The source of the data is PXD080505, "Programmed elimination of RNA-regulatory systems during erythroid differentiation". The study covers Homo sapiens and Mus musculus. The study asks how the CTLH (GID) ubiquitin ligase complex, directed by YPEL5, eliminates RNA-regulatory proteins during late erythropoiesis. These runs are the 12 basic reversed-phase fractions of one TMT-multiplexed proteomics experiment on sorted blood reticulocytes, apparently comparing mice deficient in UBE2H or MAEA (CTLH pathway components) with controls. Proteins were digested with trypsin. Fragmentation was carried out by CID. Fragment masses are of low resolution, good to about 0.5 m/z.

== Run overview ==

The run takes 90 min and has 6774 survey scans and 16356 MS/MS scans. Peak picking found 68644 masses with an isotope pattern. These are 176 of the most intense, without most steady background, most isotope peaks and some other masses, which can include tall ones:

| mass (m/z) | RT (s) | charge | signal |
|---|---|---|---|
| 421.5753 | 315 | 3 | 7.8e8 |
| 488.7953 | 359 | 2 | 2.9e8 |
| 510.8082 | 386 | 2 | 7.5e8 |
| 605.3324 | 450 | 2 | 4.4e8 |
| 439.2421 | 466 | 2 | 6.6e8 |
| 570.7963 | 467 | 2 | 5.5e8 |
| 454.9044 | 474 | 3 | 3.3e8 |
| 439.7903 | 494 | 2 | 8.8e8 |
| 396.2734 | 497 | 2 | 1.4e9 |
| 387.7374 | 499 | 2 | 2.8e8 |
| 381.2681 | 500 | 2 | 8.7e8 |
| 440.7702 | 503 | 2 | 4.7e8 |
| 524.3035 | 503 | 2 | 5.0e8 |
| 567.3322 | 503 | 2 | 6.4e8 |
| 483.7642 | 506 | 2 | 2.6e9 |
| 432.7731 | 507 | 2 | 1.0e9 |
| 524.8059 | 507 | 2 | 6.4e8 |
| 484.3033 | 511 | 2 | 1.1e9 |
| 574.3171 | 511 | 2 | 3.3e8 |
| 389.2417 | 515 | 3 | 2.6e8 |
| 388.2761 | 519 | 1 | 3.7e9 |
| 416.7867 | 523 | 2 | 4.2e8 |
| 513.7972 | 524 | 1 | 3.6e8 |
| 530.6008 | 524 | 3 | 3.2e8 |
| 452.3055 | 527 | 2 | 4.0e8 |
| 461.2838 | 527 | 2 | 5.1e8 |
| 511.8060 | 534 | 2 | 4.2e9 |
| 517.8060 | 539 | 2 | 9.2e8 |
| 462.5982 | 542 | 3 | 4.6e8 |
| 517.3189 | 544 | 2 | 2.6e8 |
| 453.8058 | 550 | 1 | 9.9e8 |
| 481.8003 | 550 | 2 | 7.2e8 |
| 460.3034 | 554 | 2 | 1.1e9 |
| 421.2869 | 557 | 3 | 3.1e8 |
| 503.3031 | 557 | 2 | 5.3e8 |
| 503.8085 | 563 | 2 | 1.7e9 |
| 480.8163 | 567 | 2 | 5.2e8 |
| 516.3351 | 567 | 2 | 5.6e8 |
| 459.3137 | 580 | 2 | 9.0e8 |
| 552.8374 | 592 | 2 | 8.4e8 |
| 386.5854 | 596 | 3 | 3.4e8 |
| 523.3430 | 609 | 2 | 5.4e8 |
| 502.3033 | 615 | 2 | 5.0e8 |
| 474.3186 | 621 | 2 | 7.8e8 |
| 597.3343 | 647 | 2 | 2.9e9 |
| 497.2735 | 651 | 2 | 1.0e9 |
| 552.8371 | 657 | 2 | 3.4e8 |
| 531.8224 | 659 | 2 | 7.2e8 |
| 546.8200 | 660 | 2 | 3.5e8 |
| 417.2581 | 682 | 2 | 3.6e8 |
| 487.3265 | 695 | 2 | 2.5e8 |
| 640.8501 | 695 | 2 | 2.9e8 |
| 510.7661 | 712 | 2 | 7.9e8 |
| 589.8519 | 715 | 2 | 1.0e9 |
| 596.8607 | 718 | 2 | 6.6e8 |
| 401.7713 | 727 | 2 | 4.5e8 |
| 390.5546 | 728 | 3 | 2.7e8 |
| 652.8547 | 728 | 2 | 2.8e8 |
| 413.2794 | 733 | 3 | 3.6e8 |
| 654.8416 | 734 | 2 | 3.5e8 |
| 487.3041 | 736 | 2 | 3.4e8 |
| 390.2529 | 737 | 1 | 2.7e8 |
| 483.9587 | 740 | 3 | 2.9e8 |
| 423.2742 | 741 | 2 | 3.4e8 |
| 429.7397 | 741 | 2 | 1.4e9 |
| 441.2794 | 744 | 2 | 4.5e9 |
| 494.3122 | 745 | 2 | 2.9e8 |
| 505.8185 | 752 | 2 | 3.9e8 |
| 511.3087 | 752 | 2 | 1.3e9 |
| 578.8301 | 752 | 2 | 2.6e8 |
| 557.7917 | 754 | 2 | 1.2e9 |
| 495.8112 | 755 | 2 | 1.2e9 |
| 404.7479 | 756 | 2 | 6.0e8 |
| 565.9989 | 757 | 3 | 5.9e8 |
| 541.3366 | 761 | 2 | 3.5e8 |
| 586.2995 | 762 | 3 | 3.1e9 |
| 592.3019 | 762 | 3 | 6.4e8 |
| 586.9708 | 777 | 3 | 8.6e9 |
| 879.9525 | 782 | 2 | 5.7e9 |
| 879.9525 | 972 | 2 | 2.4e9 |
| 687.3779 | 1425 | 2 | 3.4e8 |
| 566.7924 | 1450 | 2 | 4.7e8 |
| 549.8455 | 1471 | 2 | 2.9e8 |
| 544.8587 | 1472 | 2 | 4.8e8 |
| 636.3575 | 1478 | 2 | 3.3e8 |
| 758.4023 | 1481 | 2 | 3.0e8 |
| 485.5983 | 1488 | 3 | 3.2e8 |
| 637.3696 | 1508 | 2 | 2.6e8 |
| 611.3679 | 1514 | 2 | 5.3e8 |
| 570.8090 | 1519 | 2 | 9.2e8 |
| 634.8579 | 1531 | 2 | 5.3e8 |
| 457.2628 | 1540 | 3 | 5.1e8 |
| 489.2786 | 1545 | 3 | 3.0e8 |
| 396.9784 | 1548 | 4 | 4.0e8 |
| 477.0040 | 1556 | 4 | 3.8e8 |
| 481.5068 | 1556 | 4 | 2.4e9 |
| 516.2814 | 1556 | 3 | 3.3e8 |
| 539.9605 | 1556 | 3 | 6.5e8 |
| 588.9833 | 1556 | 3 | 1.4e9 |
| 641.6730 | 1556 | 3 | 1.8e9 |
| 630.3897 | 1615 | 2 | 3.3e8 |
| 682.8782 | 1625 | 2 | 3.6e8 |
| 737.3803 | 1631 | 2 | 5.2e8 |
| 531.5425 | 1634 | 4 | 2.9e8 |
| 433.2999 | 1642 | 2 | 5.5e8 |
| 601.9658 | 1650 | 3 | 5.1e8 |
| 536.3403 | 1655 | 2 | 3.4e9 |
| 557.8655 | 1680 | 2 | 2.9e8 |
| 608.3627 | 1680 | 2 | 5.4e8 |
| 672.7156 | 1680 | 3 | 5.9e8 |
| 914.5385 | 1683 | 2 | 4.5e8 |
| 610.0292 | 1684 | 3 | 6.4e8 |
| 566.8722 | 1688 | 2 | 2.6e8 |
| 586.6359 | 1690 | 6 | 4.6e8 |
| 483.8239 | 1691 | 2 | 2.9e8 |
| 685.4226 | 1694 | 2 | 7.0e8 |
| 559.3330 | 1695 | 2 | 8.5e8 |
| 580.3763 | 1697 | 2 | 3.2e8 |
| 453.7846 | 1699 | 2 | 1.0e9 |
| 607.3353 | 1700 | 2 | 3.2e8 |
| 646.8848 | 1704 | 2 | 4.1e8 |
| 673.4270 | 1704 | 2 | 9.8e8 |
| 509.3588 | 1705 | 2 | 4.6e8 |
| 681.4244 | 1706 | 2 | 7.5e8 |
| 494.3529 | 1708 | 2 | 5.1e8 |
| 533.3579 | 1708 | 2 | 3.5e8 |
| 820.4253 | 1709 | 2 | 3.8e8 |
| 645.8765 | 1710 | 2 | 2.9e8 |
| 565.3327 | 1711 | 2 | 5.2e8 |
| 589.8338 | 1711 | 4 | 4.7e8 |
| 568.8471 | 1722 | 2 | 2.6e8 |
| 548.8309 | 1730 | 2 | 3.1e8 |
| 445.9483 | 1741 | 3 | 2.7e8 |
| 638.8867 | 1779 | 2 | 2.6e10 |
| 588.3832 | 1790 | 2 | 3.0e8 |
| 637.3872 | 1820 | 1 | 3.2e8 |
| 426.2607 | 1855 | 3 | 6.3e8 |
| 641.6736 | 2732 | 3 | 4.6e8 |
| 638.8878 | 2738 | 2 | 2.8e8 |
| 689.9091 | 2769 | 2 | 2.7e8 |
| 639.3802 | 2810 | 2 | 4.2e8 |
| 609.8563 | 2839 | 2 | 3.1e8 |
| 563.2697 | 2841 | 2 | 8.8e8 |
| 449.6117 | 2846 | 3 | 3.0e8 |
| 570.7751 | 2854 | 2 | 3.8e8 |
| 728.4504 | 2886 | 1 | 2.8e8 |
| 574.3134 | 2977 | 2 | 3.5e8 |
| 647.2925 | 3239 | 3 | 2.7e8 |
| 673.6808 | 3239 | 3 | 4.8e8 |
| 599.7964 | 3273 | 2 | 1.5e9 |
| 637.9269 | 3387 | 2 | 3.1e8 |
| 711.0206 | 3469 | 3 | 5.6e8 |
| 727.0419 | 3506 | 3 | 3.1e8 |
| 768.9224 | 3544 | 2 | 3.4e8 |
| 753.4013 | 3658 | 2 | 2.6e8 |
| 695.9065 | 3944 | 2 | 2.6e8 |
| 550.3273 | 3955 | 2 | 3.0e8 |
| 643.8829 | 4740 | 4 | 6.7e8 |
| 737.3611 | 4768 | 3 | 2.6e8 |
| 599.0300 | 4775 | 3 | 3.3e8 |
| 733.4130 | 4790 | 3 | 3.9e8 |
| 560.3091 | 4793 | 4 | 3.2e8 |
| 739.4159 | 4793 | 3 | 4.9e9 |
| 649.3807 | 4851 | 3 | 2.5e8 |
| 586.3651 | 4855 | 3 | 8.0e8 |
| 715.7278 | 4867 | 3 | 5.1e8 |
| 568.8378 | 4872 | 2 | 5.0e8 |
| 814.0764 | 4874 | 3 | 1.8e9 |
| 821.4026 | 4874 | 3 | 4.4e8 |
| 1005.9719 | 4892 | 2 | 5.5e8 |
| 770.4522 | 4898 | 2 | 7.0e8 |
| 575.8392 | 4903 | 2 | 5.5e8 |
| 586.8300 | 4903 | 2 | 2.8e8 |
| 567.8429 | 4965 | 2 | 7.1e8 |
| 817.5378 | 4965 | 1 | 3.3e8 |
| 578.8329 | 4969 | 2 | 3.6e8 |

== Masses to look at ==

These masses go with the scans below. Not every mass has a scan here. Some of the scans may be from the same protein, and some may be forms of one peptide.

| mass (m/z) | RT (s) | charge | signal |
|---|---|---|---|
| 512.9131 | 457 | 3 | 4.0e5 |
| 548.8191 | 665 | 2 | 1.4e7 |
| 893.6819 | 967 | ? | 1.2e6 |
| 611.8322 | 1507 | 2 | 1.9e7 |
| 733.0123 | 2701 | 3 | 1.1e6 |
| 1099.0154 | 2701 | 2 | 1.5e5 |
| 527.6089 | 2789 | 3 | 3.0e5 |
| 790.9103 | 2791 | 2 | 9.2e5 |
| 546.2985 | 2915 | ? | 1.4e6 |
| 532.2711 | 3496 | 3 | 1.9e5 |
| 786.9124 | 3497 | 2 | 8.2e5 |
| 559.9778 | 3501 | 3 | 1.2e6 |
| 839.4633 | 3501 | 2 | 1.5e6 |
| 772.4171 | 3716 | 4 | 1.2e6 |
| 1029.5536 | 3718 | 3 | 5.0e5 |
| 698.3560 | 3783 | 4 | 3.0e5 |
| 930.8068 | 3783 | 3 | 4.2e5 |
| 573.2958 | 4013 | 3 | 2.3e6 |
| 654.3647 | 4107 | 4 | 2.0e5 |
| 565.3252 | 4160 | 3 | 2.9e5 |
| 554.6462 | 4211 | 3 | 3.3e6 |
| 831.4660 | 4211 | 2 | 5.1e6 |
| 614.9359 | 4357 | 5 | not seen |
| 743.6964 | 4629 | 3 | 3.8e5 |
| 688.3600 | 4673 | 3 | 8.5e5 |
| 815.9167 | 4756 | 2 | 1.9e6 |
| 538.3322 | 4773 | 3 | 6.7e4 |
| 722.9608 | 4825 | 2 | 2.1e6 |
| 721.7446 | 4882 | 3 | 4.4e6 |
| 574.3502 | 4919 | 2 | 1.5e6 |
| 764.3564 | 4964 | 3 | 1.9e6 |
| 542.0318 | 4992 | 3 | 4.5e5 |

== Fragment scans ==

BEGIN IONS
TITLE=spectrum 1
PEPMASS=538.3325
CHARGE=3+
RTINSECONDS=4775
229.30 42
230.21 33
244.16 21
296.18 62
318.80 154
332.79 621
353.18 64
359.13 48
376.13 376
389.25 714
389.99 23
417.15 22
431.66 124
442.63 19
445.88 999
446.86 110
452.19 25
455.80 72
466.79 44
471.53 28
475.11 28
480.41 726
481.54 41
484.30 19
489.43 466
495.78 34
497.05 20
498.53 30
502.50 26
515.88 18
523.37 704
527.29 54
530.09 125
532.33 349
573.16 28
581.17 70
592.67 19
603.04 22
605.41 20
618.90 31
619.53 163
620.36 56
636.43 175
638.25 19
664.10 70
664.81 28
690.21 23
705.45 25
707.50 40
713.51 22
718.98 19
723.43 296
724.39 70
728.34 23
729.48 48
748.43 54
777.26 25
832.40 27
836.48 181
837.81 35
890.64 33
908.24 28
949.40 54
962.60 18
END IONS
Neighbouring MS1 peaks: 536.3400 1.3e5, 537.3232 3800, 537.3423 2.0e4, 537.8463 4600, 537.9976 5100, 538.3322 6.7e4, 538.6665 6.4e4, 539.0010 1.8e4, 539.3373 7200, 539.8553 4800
Likeliest peptide: [TMT6plex]-EPAHLLSLFK[TMT6plex] (99%)
Explained peaks: y3^2 = 318.80, b4^2 = 332.79, b1 = 359.13, y1 = 376.13, b5^2 = 389.25, b6^2 = 445.88, b7-H2O^2 = 480.41, b7^2 = 489.43, y2 = 523.37, b3 = 527.29, p-H2O^3 = 532.33, y3 = 636.43, y4-H2O = 705.45, y4 = 723.43, y4 13C = 724.39, b5 = 777.26, y5 = 836.48, b6 = 890.64

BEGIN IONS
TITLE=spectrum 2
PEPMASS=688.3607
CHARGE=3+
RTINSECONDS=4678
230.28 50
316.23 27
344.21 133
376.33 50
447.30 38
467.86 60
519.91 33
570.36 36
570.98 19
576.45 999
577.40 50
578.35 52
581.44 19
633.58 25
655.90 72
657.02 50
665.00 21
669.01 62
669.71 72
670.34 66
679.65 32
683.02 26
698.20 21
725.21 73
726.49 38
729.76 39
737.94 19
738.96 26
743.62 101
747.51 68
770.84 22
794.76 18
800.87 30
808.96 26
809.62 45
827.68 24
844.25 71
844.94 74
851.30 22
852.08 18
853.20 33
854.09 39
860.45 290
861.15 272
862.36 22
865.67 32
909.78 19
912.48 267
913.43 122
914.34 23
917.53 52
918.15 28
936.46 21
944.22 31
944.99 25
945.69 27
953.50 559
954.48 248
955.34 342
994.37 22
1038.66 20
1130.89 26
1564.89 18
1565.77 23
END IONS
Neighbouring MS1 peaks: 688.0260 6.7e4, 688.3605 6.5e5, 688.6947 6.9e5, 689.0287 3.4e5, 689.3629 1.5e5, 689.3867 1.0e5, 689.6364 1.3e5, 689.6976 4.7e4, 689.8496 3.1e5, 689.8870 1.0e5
Likeliest peptide: no peptide assigned

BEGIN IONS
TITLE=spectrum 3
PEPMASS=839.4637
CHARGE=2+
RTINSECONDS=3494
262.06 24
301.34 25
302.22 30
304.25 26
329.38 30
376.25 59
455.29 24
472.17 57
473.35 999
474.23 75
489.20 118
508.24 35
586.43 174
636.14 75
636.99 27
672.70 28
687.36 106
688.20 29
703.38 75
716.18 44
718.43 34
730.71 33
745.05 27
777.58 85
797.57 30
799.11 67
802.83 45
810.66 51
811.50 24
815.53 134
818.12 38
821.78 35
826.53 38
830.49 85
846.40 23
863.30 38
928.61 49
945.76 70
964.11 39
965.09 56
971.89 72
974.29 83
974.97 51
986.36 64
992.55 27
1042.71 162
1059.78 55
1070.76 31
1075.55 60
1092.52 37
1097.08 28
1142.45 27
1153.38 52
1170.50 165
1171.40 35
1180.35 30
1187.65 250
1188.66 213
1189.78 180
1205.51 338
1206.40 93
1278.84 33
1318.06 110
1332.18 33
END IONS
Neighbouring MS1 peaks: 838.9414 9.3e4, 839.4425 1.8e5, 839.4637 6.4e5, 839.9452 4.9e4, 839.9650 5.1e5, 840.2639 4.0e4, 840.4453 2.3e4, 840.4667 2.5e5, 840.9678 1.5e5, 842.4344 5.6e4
Likeliest peptide: NM[Oxidation]VQFNLQTLPK[TMT6plex] (99%)
Explained peaks: b2 = 262.06, y1 = 376.25, y2-H2O = 455.29, b4-NH3 = 472.17, y2 = 473.35, y2 13C = 474.23, b4 = 489.20, y3 = 586.43, y4 = 687.36, y4 13C = 688.20, y5-H2O = 797.57, y5 = 815.53, p-H2O^2 = 830.49, b7-NH3 = 846.40, b7 = 863.30, y6 = 928.61, b8-NH3 = 974.29, y7 = 1042.71, b9-NH3 = 1075.55, b9 = 1092.52, b10-H2O = 1187.65, b10 = 1205.51, b10 13C = 1206.40, y9 = 1318.06

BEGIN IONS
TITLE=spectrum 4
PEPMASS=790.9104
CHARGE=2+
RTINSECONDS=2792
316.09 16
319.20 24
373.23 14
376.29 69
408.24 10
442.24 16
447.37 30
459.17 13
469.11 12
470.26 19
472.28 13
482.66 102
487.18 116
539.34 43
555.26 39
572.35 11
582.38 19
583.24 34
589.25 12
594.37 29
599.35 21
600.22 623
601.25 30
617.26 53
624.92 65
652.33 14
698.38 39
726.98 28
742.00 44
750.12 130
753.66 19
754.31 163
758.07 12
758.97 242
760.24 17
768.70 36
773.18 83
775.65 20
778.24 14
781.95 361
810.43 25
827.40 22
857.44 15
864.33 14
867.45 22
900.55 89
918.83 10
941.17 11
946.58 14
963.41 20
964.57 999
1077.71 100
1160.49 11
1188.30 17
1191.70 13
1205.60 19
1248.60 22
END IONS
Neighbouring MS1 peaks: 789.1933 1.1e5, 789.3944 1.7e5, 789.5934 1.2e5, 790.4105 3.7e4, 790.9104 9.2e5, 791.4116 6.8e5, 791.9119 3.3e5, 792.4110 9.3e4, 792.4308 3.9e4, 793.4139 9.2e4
Likeliest peptide: QGFGNLPIC[Carbamidomethyl]M[Oxidation]AK[TMT6plex] (99%)
Explained peaks: y1 = 376.29, y2 = 447.37, y6^2 = 482.66, b5-NH3 = 487.18, y7^2 = 539.34, y3 = 594.37, b6-H2O = 599.35, b6-NH3 = 600.22, b6-NH3 13C = 601.25, b6 = 617.26, y9^2 = 624.92, y10^2 = 698.38, y11^2 = 726.98, y4 = 754.31, p-H2O^2 = 781.95, b8-NH3 = 810.43, b8 = 827.40, y5 = 867.45, y6 = 964.57, y7 = 1077.71, b11 = 1205.60, y9 = 1248.60

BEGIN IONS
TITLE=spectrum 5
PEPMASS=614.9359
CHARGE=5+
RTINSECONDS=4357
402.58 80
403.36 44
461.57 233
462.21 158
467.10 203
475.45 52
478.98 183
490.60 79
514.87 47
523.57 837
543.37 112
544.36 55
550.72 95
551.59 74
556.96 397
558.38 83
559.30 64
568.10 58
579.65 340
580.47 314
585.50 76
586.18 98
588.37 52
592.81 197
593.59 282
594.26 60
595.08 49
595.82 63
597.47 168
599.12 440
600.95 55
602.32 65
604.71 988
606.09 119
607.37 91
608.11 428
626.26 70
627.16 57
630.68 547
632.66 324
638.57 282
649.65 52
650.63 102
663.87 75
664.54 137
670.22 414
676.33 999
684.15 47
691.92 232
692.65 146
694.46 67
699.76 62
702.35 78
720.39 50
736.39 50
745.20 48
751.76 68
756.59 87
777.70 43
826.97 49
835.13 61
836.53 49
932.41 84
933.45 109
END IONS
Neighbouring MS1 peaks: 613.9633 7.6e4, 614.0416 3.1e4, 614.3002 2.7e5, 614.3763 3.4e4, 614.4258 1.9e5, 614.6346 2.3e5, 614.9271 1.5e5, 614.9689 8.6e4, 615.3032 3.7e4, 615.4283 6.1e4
Likeliest peptide: [TMT6plex]-NMTVEQLLTGSPTSPTVEPEK[TMT6plex]PTR (98%)
Explained peaks: y6^2 = 478.98, y7^2 = 543.37, y13^3 = 556.96, b3-H2O = 558.38, y8^2 = 592.81, y15^3 = 604.71, y16^3 = 638.57, y17^3 = 676.33, y10^2 = 691.92, y19^3 = 756.59, b6 = 932.41

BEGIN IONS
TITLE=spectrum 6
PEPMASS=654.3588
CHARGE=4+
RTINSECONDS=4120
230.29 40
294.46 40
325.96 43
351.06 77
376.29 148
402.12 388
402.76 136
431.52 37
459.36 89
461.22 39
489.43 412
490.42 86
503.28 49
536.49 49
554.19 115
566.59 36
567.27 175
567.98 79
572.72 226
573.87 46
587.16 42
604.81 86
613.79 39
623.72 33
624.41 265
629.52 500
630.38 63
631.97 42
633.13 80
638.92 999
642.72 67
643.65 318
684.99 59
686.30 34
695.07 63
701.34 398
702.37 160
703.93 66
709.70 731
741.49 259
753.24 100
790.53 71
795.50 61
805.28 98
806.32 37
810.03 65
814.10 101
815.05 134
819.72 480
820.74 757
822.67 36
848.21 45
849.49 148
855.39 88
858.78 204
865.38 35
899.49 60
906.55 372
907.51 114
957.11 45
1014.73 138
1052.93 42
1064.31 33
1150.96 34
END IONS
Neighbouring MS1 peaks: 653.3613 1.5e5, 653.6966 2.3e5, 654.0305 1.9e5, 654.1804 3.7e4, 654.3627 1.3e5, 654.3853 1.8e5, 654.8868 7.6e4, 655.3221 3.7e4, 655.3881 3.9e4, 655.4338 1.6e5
Likeliest peptide: unknown

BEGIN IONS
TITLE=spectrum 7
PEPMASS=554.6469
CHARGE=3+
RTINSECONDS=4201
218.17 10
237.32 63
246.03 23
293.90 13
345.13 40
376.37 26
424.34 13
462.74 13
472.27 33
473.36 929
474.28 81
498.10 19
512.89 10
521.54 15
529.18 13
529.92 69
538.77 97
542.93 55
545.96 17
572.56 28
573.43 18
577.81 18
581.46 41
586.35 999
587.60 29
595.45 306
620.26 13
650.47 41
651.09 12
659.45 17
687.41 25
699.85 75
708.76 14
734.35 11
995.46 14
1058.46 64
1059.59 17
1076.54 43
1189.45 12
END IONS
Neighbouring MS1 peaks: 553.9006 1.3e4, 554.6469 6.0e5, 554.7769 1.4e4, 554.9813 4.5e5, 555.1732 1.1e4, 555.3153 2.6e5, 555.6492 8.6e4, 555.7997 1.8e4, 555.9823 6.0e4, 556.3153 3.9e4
Compared with scan 3, this peptide measures about 15.99 Da lighter. Recurring here: that scan's y1, y2, y3 and y4. Moved by the same mass: that scan's b2 to 246.03, b9 to 1076.54.
Likeliest peptide: NMVQFNLQTLPK[TMT6plex] (99%)
Explained peaks: b2 = 246.03, b3 = 345.13, y1 = 376.37, y2 = 473.36, y2 13C = 474.28, b9-H2O^2 = 529.92, b9^2 = 538.77, y3 = 586.35, y8^2 or b10^2 = 595.45, y9-H2O^2 = 650.47, y4 = 687.41, y10-H2O^2 = 699.85, b6 = 734.35, b9-H2O = 1058.46, b9-H2O 13C = 1059.59, b9 = 1076.54

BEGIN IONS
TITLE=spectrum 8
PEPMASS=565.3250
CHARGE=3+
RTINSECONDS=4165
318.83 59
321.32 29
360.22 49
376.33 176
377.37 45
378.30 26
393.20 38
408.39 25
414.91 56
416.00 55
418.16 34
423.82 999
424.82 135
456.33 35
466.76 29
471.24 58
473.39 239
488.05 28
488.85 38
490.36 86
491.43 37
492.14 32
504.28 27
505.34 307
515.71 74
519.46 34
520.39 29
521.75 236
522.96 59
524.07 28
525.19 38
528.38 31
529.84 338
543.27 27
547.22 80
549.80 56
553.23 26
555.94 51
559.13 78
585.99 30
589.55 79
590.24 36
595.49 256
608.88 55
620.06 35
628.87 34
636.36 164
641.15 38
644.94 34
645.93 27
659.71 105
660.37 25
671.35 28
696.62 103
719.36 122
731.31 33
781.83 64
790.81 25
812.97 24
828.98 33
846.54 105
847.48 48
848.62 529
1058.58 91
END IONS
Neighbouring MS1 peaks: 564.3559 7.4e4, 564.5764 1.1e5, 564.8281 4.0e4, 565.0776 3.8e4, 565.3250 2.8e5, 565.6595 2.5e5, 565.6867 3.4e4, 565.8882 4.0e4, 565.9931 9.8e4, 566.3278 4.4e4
Likeliest peptide: [TMT6plex]-IYNVEPLMEK[TMT6plex] (99%)
Explained peaks: y1 = 376.33, y1 13C = 377.37, y5^2 = 423.82, b6^2 = 473.39, y2 = 505.34, b7^2 = 529.84, b8^2 = 595.49, y3 = 636.36, b9^2 = 659.71, b4 = 719.36, y5 = 846.54, y5 13C = 847.48, b5 = 848.62, b7 = 1058.58

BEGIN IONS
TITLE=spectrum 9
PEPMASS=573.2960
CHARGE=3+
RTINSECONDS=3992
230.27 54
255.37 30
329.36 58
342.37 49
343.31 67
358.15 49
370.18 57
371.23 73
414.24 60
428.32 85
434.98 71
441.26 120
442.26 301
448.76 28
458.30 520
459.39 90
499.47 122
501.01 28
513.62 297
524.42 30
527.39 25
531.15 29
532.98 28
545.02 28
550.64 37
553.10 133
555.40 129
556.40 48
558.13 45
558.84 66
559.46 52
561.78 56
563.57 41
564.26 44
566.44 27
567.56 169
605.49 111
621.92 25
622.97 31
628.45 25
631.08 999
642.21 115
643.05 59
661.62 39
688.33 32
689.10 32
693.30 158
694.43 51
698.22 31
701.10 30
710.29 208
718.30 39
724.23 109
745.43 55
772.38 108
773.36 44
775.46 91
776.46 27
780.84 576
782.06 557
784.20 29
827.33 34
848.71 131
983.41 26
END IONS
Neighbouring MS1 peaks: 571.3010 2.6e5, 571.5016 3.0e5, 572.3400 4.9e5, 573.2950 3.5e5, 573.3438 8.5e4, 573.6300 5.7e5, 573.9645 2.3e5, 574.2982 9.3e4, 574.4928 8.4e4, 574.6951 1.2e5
Likeliest peptide: [TMT6plex]-LDFIGVEGSNYPR with a sodium ion in place of a proton (+21.982 Da) (unlocalised) (90%)
Explained peaks: b1 = 343.31, b2-NH3 = 441.26, b2 = 458.30, b2 13C = 459.39, b7^2 = 513.62, p-H2O^3 = 567.56, b3 = 605.49, y11^2 = 631.08, b10^2 = 642.21, y12^2 = 688.33, y6 = 693.30, y6 13C = 694.43, b11^2 = 724.23, b12^2 = 772.38, b5 = 775.46, b5 13C = 776.46

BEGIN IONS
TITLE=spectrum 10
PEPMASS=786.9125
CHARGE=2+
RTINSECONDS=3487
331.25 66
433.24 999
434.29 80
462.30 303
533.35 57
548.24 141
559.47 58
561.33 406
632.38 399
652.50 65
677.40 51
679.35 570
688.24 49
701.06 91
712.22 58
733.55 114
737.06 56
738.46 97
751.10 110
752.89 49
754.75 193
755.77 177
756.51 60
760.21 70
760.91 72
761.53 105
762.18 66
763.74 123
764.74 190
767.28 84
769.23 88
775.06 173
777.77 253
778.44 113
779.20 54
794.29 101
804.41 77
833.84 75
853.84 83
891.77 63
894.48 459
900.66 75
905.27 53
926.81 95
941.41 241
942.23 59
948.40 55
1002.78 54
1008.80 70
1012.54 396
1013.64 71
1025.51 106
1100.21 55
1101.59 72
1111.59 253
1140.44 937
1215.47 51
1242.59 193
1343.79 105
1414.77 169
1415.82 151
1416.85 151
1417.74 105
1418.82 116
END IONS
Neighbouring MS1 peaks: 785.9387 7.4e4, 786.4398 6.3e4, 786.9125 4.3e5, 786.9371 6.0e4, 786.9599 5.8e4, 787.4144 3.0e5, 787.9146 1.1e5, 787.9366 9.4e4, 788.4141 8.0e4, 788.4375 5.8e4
Likeliest peptide: [TMT6plex]-TMVAFDMDGK[TMT6plex] (99%)
Explained peaks: b1 = 331.25, y2 = 433.24, b2 = 462.30, a3 = 533.35, y3 = 548.24, b3 = 561.33, b4 = 632.38, y4 = 679.35, p-H2O^2 = 777.77, y5 = 794.29, b6 = 894.48, y6 = 941.41, y6 13C = 942.23, y7 = 1012.54, y7 13C = 1013.64, b7 = 1025.51, y8 = 1111.59, b8 = 1140.44, y9 = 1242.59

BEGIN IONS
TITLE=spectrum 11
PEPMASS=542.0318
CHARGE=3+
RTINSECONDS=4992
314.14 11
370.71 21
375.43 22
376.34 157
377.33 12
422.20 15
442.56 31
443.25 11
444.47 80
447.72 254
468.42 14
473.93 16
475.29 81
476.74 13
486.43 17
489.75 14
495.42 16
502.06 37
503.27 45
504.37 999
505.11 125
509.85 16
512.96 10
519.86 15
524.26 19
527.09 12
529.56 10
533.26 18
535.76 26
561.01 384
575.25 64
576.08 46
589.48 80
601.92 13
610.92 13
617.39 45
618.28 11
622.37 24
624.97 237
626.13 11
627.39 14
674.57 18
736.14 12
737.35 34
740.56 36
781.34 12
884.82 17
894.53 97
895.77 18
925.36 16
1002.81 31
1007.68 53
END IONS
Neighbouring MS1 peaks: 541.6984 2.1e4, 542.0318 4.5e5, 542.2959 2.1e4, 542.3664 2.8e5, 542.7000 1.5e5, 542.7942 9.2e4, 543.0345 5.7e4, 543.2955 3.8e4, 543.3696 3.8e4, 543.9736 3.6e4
Likeliest peptide: no reliable match

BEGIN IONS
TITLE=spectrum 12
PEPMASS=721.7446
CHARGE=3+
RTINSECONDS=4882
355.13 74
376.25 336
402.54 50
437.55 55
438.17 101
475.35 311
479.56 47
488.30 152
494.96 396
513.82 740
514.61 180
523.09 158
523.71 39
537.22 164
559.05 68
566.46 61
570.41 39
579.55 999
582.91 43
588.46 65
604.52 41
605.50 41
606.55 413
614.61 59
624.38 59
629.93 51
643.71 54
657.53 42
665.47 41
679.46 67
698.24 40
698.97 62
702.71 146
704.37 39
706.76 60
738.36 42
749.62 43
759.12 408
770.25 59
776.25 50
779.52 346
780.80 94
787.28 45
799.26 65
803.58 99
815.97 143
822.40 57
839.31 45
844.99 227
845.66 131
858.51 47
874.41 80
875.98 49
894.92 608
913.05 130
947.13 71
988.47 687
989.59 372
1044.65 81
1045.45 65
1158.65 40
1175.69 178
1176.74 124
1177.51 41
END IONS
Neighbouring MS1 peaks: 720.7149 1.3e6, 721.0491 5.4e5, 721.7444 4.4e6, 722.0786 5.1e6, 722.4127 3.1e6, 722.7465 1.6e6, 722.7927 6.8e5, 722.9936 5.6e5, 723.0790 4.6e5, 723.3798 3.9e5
Likeliest peptide: [TMT6plex]-EM[Oxidation]ALLATSLPDGIMVK[TMT6plex] (90%)
Explained peaks: y1 = 376.25, y2 = 475.35, b2-H2O or b7^2 = 488.30, y7^2 = 494.96, b8-H2O^2 = 523.09, b9-H2O^2 = 579.55, y3 = 606.55, b13^2 = 779.52, b5 = 803.58, b14^2 = 844.99, b6 = 874.41, b15^2 = 894.92, y7 = 988.47, y7 13C = 989.59, b8-H2O = 1044.65, b8-H2O 13C = 1045.45, b9 = 1175.69, b9 13C = 1176.74

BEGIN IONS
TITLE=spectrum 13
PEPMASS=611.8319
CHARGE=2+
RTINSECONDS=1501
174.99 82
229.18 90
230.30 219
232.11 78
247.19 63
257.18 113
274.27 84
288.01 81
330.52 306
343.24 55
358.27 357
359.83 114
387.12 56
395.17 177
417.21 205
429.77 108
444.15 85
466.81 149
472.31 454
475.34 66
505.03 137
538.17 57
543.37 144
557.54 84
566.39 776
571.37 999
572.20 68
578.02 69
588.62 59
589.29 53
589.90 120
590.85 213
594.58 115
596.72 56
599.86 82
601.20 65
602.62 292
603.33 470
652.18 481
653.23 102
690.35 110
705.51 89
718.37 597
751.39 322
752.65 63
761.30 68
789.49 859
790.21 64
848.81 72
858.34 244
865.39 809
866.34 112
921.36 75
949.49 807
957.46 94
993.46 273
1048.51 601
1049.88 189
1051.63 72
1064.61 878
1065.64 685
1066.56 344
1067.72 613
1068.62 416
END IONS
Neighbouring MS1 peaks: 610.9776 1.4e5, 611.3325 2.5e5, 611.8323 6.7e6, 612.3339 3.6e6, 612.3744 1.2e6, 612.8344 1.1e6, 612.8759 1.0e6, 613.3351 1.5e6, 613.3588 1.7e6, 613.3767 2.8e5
Likeliest peptide: [TMT6plex]-QNVFAC[Carbamidomethyl]VR (99%)
Explained peaks: y1 = 174.99, y2-NH3 = 257.18, y2 = 274.27, b1 = 358.27, y3-NH3 = 417.21, a2 = 444.15, b2 = 472.31, a3 = 543.37, b3 = 571.37, b3 13C = 572.20, y5 = 652.18, y5 13C = 653.23, b4 = 718.37, y6 = 751.39, b5 = 789.49, y7 = 865.39, y7 13C = 866.34, b6 = 949.49, b7 = 1048.51

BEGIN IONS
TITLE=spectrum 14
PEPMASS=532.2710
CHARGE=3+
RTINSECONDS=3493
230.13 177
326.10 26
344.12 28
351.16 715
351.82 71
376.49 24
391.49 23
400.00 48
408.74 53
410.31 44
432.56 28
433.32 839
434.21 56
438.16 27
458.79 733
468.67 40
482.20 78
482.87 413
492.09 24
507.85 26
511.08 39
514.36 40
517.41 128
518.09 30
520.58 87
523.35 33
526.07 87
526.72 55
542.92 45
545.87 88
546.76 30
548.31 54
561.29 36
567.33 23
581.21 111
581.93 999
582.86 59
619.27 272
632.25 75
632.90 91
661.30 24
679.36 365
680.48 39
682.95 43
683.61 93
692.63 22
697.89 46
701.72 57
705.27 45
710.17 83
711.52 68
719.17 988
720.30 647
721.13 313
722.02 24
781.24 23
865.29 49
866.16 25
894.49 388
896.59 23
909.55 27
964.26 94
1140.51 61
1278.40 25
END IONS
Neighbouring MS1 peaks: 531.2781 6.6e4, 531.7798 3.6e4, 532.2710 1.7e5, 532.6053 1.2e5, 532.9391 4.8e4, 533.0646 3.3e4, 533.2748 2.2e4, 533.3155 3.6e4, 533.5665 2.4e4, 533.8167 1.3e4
Likeliest peptide: no confident match

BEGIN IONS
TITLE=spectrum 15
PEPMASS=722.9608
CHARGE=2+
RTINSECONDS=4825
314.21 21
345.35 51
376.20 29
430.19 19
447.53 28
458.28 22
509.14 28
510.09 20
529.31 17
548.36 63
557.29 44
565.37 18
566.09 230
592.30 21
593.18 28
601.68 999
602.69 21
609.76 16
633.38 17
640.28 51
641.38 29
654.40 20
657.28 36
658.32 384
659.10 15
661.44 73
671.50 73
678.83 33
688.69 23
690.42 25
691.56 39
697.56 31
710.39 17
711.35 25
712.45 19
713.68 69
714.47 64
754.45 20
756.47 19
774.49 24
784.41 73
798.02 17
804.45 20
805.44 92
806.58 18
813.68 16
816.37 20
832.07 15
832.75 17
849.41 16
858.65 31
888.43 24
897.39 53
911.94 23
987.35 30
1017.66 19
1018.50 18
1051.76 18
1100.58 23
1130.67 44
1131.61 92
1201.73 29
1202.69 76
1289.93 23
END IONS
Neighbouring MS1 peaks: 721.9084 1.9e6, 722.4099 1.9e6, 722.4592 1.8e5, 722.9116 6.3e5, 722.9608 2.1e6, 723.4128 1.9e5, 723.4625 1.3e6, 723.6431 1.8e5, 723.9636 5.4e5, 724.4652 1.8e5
Likeliest peptide: [TMT6plex]-DIVNLLTAK[TMT6plex] (99%)
Explained peaks: y1 = 376.20, b2 = 458.28, y3 = 548.36, b3 = 557.29, b4-NH3 = 654.40, y4 = 661.44, b4 = 671.50, y5 = 774.49, b5 = 784.41, y6 = 888.43, b6 = 897.39, y8 = 1100.58

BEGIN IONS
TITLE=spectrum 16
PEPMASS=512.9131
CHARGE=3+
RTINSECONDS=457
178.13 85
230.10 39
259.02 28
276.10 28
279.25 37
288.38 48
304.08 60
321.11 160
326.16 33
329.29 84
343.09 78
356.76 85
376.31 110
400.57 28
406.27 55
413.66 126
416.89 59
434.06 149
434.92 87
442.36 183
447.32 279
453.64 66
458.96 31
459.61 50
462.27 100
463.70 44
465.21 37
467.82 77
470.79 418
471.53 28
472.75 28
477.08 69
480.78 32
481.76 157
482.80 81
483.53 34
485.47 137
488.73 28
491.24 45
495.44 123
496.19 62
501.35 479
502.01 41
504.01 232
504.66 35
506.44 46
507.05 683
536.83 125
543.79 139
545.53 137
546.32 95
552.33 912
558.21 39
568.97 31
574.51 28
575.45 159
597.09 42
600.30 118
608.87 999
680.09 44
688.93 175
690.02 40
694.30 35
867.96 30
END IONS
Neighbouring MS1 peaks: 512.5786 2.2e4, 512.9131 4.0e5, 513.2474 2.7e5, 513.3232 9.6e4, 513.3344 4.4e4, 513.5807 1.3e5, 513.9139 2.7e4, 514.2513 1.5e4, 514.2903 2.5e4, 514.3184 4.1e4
Likeliest peptide: C[Carbamidomethyl]C[Carbamidomethyl]LYNNHQAK[TMT6plex] (99%)
Explained peaks: b2 = 321.11, y1 = 376.31, b3 = 434.06, y2 = 447.32, y6^2 = 470.79, b7^2 = 481.76, p-H2O^3 = 507.05, b8-H2O^2 = 536.83, y7^2 = 552.33, y3 = 575.45, y8^2 = 608.87, y9^2 = 688.93

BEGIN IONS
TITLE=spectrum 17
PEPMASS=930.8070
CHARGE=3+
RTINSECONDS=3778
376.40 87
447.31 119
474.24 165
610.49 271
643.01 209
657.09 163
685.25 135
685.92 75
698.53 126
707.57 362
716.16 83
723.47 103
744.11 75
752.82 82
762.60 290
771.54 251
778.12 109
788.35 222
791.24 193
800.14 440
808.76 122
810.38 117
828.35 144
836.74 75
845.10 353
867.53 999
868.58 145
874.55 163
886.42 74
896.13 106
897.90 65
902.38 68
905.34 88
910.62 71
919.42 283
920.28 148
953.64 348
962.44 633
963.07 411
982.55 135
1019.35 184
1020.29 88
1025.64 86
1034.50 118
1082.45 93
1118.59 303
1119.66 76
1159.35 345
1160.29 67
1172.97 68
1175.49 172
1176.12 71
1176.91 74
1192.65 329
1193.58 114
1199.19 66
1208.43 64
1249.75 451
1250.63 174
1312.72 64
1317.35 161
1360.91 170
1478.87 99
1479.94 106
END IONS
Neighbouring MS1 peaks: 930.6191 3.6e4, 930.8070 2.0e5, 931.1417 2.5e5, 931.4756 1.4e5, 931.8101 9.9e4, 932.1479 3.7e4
Likeliest peptide: [TMT6plex]-EDGMEEVVGHTQGPLDGSLYAK[TMT6plex] (99%)
Explained peaks: y1 = 376.40, y2 = 447.31, b2 = 474.24, y3 = 610.49, b10^2 = 657.09, b11-H2O^2 = 698.53, b11^2 = 707.57, y4 = 723.47, b12-H2O^2 = 762.60, b12^2 = 771.54, b13^2 = 800.14, y13^2 = 808.76, y5 = 810.38, y6 = 867.53, y6 13C = 868.58, y15^2 = 886.42, b15-H2O^2 = 896.13, b6-H2O = 902.38, b15^2 = 905.34, b16-H2O^2 = 953.64, b16^2 = 962.44, y7 = 982.55, b7 = 1019.35, b7 13C = 1020.29, b18-H2O^2 = 1025.64, b18^2 = 1034.50, b8 = 1118.59, b8 13C = 1119.66, y20^2 = 1159.35, b20^2 = 1172.97, b9 = 1175.49, y9 = 1192.65, y9 13C = 1193.58, b21-H2O^2 = 1199.19, y10 = 1249.75, y10 13C = 1250.63, b10 = 1312.72, y12 = 1478.87, y12 13C = 1479.94

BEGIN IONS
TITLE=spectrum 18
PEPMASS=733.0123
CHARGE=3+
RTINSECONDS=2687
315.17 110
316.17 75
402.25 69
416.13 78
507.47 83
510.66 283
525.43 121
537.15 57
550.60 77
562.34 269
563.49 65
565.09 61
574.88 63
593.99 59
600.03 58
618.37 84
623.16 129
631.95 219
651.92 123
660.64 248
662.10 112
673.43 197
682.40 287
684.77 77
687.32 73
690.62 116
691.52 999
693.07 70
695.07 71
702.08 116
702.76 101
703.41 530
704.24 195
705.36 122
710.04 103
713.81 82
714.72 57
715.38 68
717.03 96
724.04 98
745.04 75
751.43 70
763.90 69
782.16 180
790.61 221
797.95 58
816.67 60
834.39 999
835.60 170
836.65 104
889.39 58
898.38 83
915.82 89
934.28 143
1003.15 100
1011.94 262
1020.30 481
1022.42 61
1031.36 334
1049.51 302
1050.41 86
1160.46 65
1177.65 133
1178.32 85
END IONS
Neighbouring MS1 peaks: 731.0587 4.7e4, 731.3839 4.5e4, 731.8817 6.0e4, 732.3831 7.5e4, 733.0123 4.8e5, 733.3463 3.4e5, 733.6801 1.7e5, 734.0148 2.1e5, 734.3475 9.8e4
Likeliest peptide: [TMT6plex]-TSADVMWQDGSVEC[Carbamidomethyl]NIR (99%)
Explained peaks: y3 = 402.25, y9^2 = 525.43, y4 = 562.34, y4 13C = 563.49, b8^2 = 574.88, b10-H2O^2 = 651.92, y5-H2O or y11-H2O^2 = 673.43, y11^2 = 682.40, y5 = 691.52, b5 = 703.41, b5 13C = 704.24, b12-H2O^2 = 745.04, y6 = 790.61, b6 = 834.39, b14-H2O^2 = 889.39, b14^2 = 898.38, y16^2 or y8 = 934.28, b16-H2O^2 = 1003.15, b16^2 = 1011.94, b7 = 1020.30, y9 = 1049.51, y9 13C = 1050.41, y10 = 1177.65

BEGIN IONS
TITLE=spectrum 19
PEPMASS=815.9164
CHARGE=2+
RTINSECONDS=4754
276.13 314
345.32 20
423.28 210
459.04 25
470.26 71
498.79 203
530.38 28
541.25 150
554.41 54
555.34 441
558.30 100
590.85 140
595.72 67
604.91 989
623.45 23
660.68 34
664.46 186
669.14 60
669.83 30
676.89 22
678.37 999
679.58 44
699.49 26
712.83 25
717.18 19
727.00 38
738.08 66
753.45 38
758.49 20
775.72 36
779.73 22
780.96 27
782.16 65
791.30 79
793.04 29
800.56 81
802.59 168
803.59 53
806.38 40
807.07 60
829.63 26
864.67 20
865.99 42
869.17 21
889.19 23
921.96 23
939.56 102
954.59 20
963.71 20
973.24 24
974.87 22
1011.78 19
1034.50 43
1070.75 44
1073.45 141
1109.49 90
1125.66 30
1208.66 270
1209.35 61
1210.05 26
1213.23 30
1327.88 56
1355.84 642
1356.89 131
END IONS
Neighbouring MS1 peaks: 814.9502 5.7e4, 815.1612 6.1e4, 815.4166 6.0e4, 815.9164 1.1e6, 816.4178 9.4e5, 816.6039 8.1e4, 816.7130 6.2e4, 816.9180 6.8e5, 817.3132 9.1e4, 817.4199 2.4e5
Likeliest peptide: [TMT6plex]-DNVPFHGLVFPC[Carbamidomethyl] (99%)
Explained peaks: y2 = 276.13, b1 = 345.32, y3 = 423.28, b7^2 = 498.79, a3 = 530.38, b3-NH3 = 541.25, b8^2 = 555.34, b3 = 558.30, b9^2 = 604.91, b10^2 = 678.37, b5 = 802.59, b5 13C = 803.59, p-H2O^2 = 807.07, y7 = 829.63, b6 = 939.56, y9 = 1073.45, b8 = 1109.49, b9 = 1208.66, b10 = 1355.84, b10 13C = 1356.89

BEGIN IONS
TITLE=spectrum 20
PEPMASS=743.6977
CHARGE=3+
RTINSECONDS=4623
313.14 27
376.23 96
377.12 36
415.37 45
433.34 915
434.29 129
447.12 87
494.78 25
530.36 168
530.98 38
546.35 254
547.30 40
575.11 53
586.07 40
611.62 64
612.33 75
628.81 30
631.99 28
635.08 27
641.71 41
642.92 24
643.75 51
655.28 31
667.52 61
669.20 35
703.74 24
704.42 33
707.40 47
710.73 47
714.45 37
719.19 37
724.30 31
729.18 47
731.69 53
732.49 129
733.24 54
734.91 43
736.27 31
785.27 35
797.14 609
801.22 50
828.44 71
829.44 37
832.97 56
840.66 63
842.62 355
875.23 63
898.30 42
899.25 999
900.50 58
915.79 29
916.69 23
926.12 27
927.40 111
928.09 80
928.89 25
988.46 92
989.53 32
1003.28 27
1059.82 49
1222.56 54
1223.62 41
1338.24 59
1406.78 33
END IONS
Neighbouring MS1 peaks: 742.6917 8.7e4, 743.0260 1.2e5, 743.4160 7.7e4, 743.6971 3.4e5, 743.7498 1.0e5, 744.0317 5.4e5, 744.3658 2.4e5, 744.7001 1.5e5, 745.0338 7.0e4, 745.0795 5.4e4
Likeliest peptide: [TMT6plex]-M[Oxidation]YGDYIAYDC[Carbamidomethyl]WLGK[TMT6plex] (99%)
Explained peaks: y1 = 376.23, y2 = 433.34, y2 13C = 434.29, y5^2 = 447.12, b7^2 = 530.36, y3 = 546.35, y3 13C = 547.30, y4-H2O = 714.45, y4 = 732.49, b11^2 = 842.62, b12^2 = 899.25, b13^2 or y13^2 = 927.40, b6 = 988.46, b8 = 1222.56

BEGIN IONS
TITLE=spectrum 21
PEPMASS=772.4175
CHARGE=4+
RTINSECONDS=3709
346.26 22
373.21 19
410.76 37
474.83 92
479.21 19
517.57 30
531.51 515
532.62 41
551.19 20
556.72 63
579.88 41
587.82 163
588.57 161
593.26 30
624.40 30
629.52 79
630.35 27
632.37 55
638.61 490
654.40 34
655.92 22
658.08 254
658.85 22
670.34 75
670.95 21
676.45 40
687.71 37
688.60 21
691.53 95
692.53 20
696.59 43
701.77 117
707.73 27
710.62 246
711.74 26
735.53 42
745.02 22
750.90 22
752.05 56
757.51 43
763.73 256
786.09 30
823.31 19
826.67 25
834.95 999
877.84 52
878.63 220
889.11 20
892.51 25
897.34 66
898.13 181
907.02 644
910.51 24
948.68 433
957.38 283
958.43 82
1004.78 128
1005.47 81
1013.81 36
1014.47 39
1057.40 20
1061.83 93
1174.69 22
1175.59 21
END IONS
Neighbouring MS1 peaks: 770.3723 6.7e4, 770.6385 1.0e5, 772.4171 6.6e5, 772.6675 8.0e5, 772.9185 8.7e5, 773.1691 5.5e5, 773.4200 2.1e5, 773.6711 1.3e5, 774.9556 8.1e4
Likeliest peptide: [TMT6plex]-NM[Oxidation]TVEQLLTGSPTSPTVEPEK[TMT6plex]PTR (90%)
Explained peaks: b7^2 = 531.51, y16^3 or b9^2 = 638.61, b4 = 691.53, b4 13C = 692.53, b11^2 = 710.62, y12^2 = 786.09, y13^2 = 834.95, b6 = 948.68, y16^2 = 957.38, y17-H2O^2 = 1004.78, y17^2 = 1013.81, b7 = 1061.83, b8 = 1174.69

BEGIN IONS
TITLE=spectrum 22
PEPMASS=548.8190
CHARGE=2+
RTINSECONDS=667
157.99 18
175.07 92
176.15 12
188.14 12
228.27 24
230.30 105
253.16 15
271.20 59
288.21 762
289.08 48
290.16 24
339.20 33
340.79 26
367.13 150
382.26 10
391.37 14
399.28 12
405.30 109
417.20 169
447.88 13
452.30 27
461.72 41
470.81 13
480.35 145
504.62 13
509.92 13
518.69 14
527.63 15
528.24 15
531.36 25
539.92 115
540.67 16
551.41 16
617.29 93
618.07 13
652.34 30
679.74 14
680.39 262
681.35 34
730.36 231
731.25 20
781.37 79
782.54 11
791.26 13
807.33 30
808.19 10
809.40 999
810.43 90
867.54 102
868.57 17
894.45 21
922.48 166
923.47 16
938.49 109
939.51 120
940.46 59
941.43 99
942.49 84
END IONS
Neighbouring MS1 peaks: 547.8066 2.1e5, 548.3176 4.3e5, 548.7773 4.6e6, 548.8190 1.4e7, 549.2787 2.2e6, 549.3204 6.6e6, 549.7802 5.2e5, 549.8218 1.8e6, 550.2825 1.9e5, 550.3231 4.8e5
Likeliest peptide: [TMT6plex]-HIAEELR (85%) or [TMT6plex]-HLAEELR (15%)
I/L variants: identical fragment masses.
Explained peaks under the best match: y1 = 175.07, y2-NH3 = 271.20, y2 = 288.21, a1 = 339.20, b4^2 = 340.79, b1 = 367.13, b5^2 = 405.30, y3 = 417.20, a2 = 452.30, b6^2 = 461.72, b2 = 480.35, p-H2O^2 = 539.92, y5 = 617.29, a4 = 652.34, b4 = 680.39, b4 13C = 681.35, y6 = 730.36, y6 13C = 731.25, a5 = 781.37, b5 = 809.40, b5 13C = 810.43, a6 = 894.45, b6 = 922.48, b6 13C = 923.47

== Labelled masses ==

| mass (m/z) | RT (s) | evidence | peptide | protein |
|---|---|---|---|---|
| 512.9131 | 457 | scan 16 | C[Carbamidomethyl]C[Carbamidomethyl]LYNNHQAK[TMT6plex] | Naa35 |
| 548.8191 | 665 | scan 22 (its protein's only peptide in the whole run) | [TMT6plex]-HIAEELR | Atg16l1 (or a close relative) (rests on one peptide) |
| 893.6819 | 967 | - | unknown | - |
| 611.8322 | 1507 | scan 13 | [TMT6plex]-QNVFAC[Carbamidomethyl]VR | Mthfd1 |
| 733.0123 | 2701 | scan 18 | [TMT6plex]-TSADVMWQDGSVEC[Carbamidomethyl]NIR | Ube2o |
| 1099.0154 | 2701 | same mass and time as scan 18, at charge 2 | [TMT6plex]-TSADVMWQDGSVEC[Carbamidomethyl]NIR | Ube2o |
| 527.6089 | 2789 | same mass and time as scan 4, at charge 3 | QGFGNLPIC[Carbamidomethyl]M[Oxidation]AK[TMT6plex] | Mthfd1 (or a close relative) |
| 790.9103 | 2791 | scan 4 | QGFGNLPIC[Carbamidomethyl]M[Oxidation]AK[TMT6plex] | Mthfd1 (or a close relative) |
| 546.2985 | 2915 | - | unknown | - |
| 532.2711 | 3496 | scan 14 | unknown | - |
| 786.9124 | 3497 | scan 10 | [TMT6plex]-TMVAFDMDGK[TMT6plex] | Naa35 |
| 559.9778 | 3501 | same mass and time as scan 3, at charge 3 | NM[Oxidation]VQFNLQTLPK[TMT6plex] | Eif3d |
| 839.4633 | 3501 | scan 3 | NM[Oxidation]VQFNLQTLPK[TMT6plex] | Eif3d |
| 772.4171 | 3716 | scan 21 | [TMT6plex]-NM[Oxidation]TVEQLLTGSPTSPTVEPEK[TMT6plex]PTR | Ube2o |
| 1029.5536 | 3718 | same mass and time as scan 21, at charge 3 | [TMT6plex]-NM[Oxidation]TVEQLLTGSPTSPTVEPEK[TMT6plex]PTR | Ube2o |
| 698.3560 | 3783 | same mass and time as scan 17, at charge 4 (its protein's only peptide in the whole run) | [TMT6plex]-EDGMEEVVGHTQGPLDGSLYAK[TMT6plex] | Tns1 (rests on one peptide) |
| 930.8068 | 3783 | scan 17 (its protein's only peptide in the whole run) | [TMT6plex]-EDGMEEVVGHTQGPLDGSLYAK[TMT6plex] | Tns1 (rests on one peptide) |
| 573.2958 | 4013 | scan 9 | [TMT6plex]-LDFIGVEGSNYPR, carrying a sodium ion in place of a proton (+21.982 Da) at an undetermined site | Ubap2l |
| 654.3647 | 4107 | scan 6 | unknown | - |
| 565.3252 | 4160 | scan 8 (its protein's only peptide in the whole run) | [TMT6plex]-IYNVEPLMEK[TMT6plex] | Wdr45 (rests on one peptide) |
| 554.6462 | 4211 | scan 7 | NMVQFNLQTLPK[TMT6plex] | Eif3d |
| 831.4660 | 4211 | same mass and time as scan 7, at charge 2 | NMVQFNLQTLPK[TMT6plex] | Eif3d |
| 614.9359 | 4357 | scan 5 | [TMT6plex]-NMTVEQLLTGSPTSPTVEPEK[TMT6plex]PTR | Ube2o |
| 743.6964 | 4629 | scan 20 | [TMT6plex]-M[Oxidation]YGDYIAYDC[Carbamidomethyl]WLGK[TMT6plex] | Ube2o |
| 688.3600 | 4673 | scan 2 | unknown | - |
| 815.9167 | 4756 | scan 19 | [TMT6plex]-DNVPFHGLVFPC[Carbamidomethyl] | Mars1 |
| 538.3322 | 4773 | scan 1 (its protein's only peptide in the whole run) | [TMT6plex]-EPAHLLSLFK[TMT6plex] | Scin (rests on one peptide) |
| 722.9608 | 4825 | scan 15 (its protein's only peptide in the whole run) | [TMT6plex]-DIVNLLTAK[TMT6plex] | Abcb6 (rests on one peptide) |
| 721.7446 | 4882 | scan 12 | [TMT6plex]-EM[Oxidation]ALLATSLPDGIMVK[TMT6plex] | Ube2o |
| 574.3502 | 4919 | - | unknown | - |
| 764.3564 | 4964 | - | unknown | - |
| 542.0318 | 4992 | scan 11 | unknown | - |

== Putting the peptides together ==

- Scans 4 and 13: 2 peptides of C-1-tetrahydrofolate synthase, cytoplasmic (Mthfd1, Q922D8). These scans cover residues 403-410 and 855-866 of its 935 residues. 1 of the peptides could also come from a close relative.
- Scans 5, 12, 18, 20 and 21: 4 peptides of (E3-independent) E2 ubiquitin-conjugating enzyme UBE2O (Ube2o, Q6ZPJ3). These scans cover residues 194-207, 548-564, 823-846 and 958-973 of its 1288 residues.
- Scans 10 and 16: 2 peptides of N-alpha-acetyltransferase 35, NatC auxiliary subunit (Naa35, Q6PHQ8). These scans cover residues 409-418 and 592-601 of its 725 residues.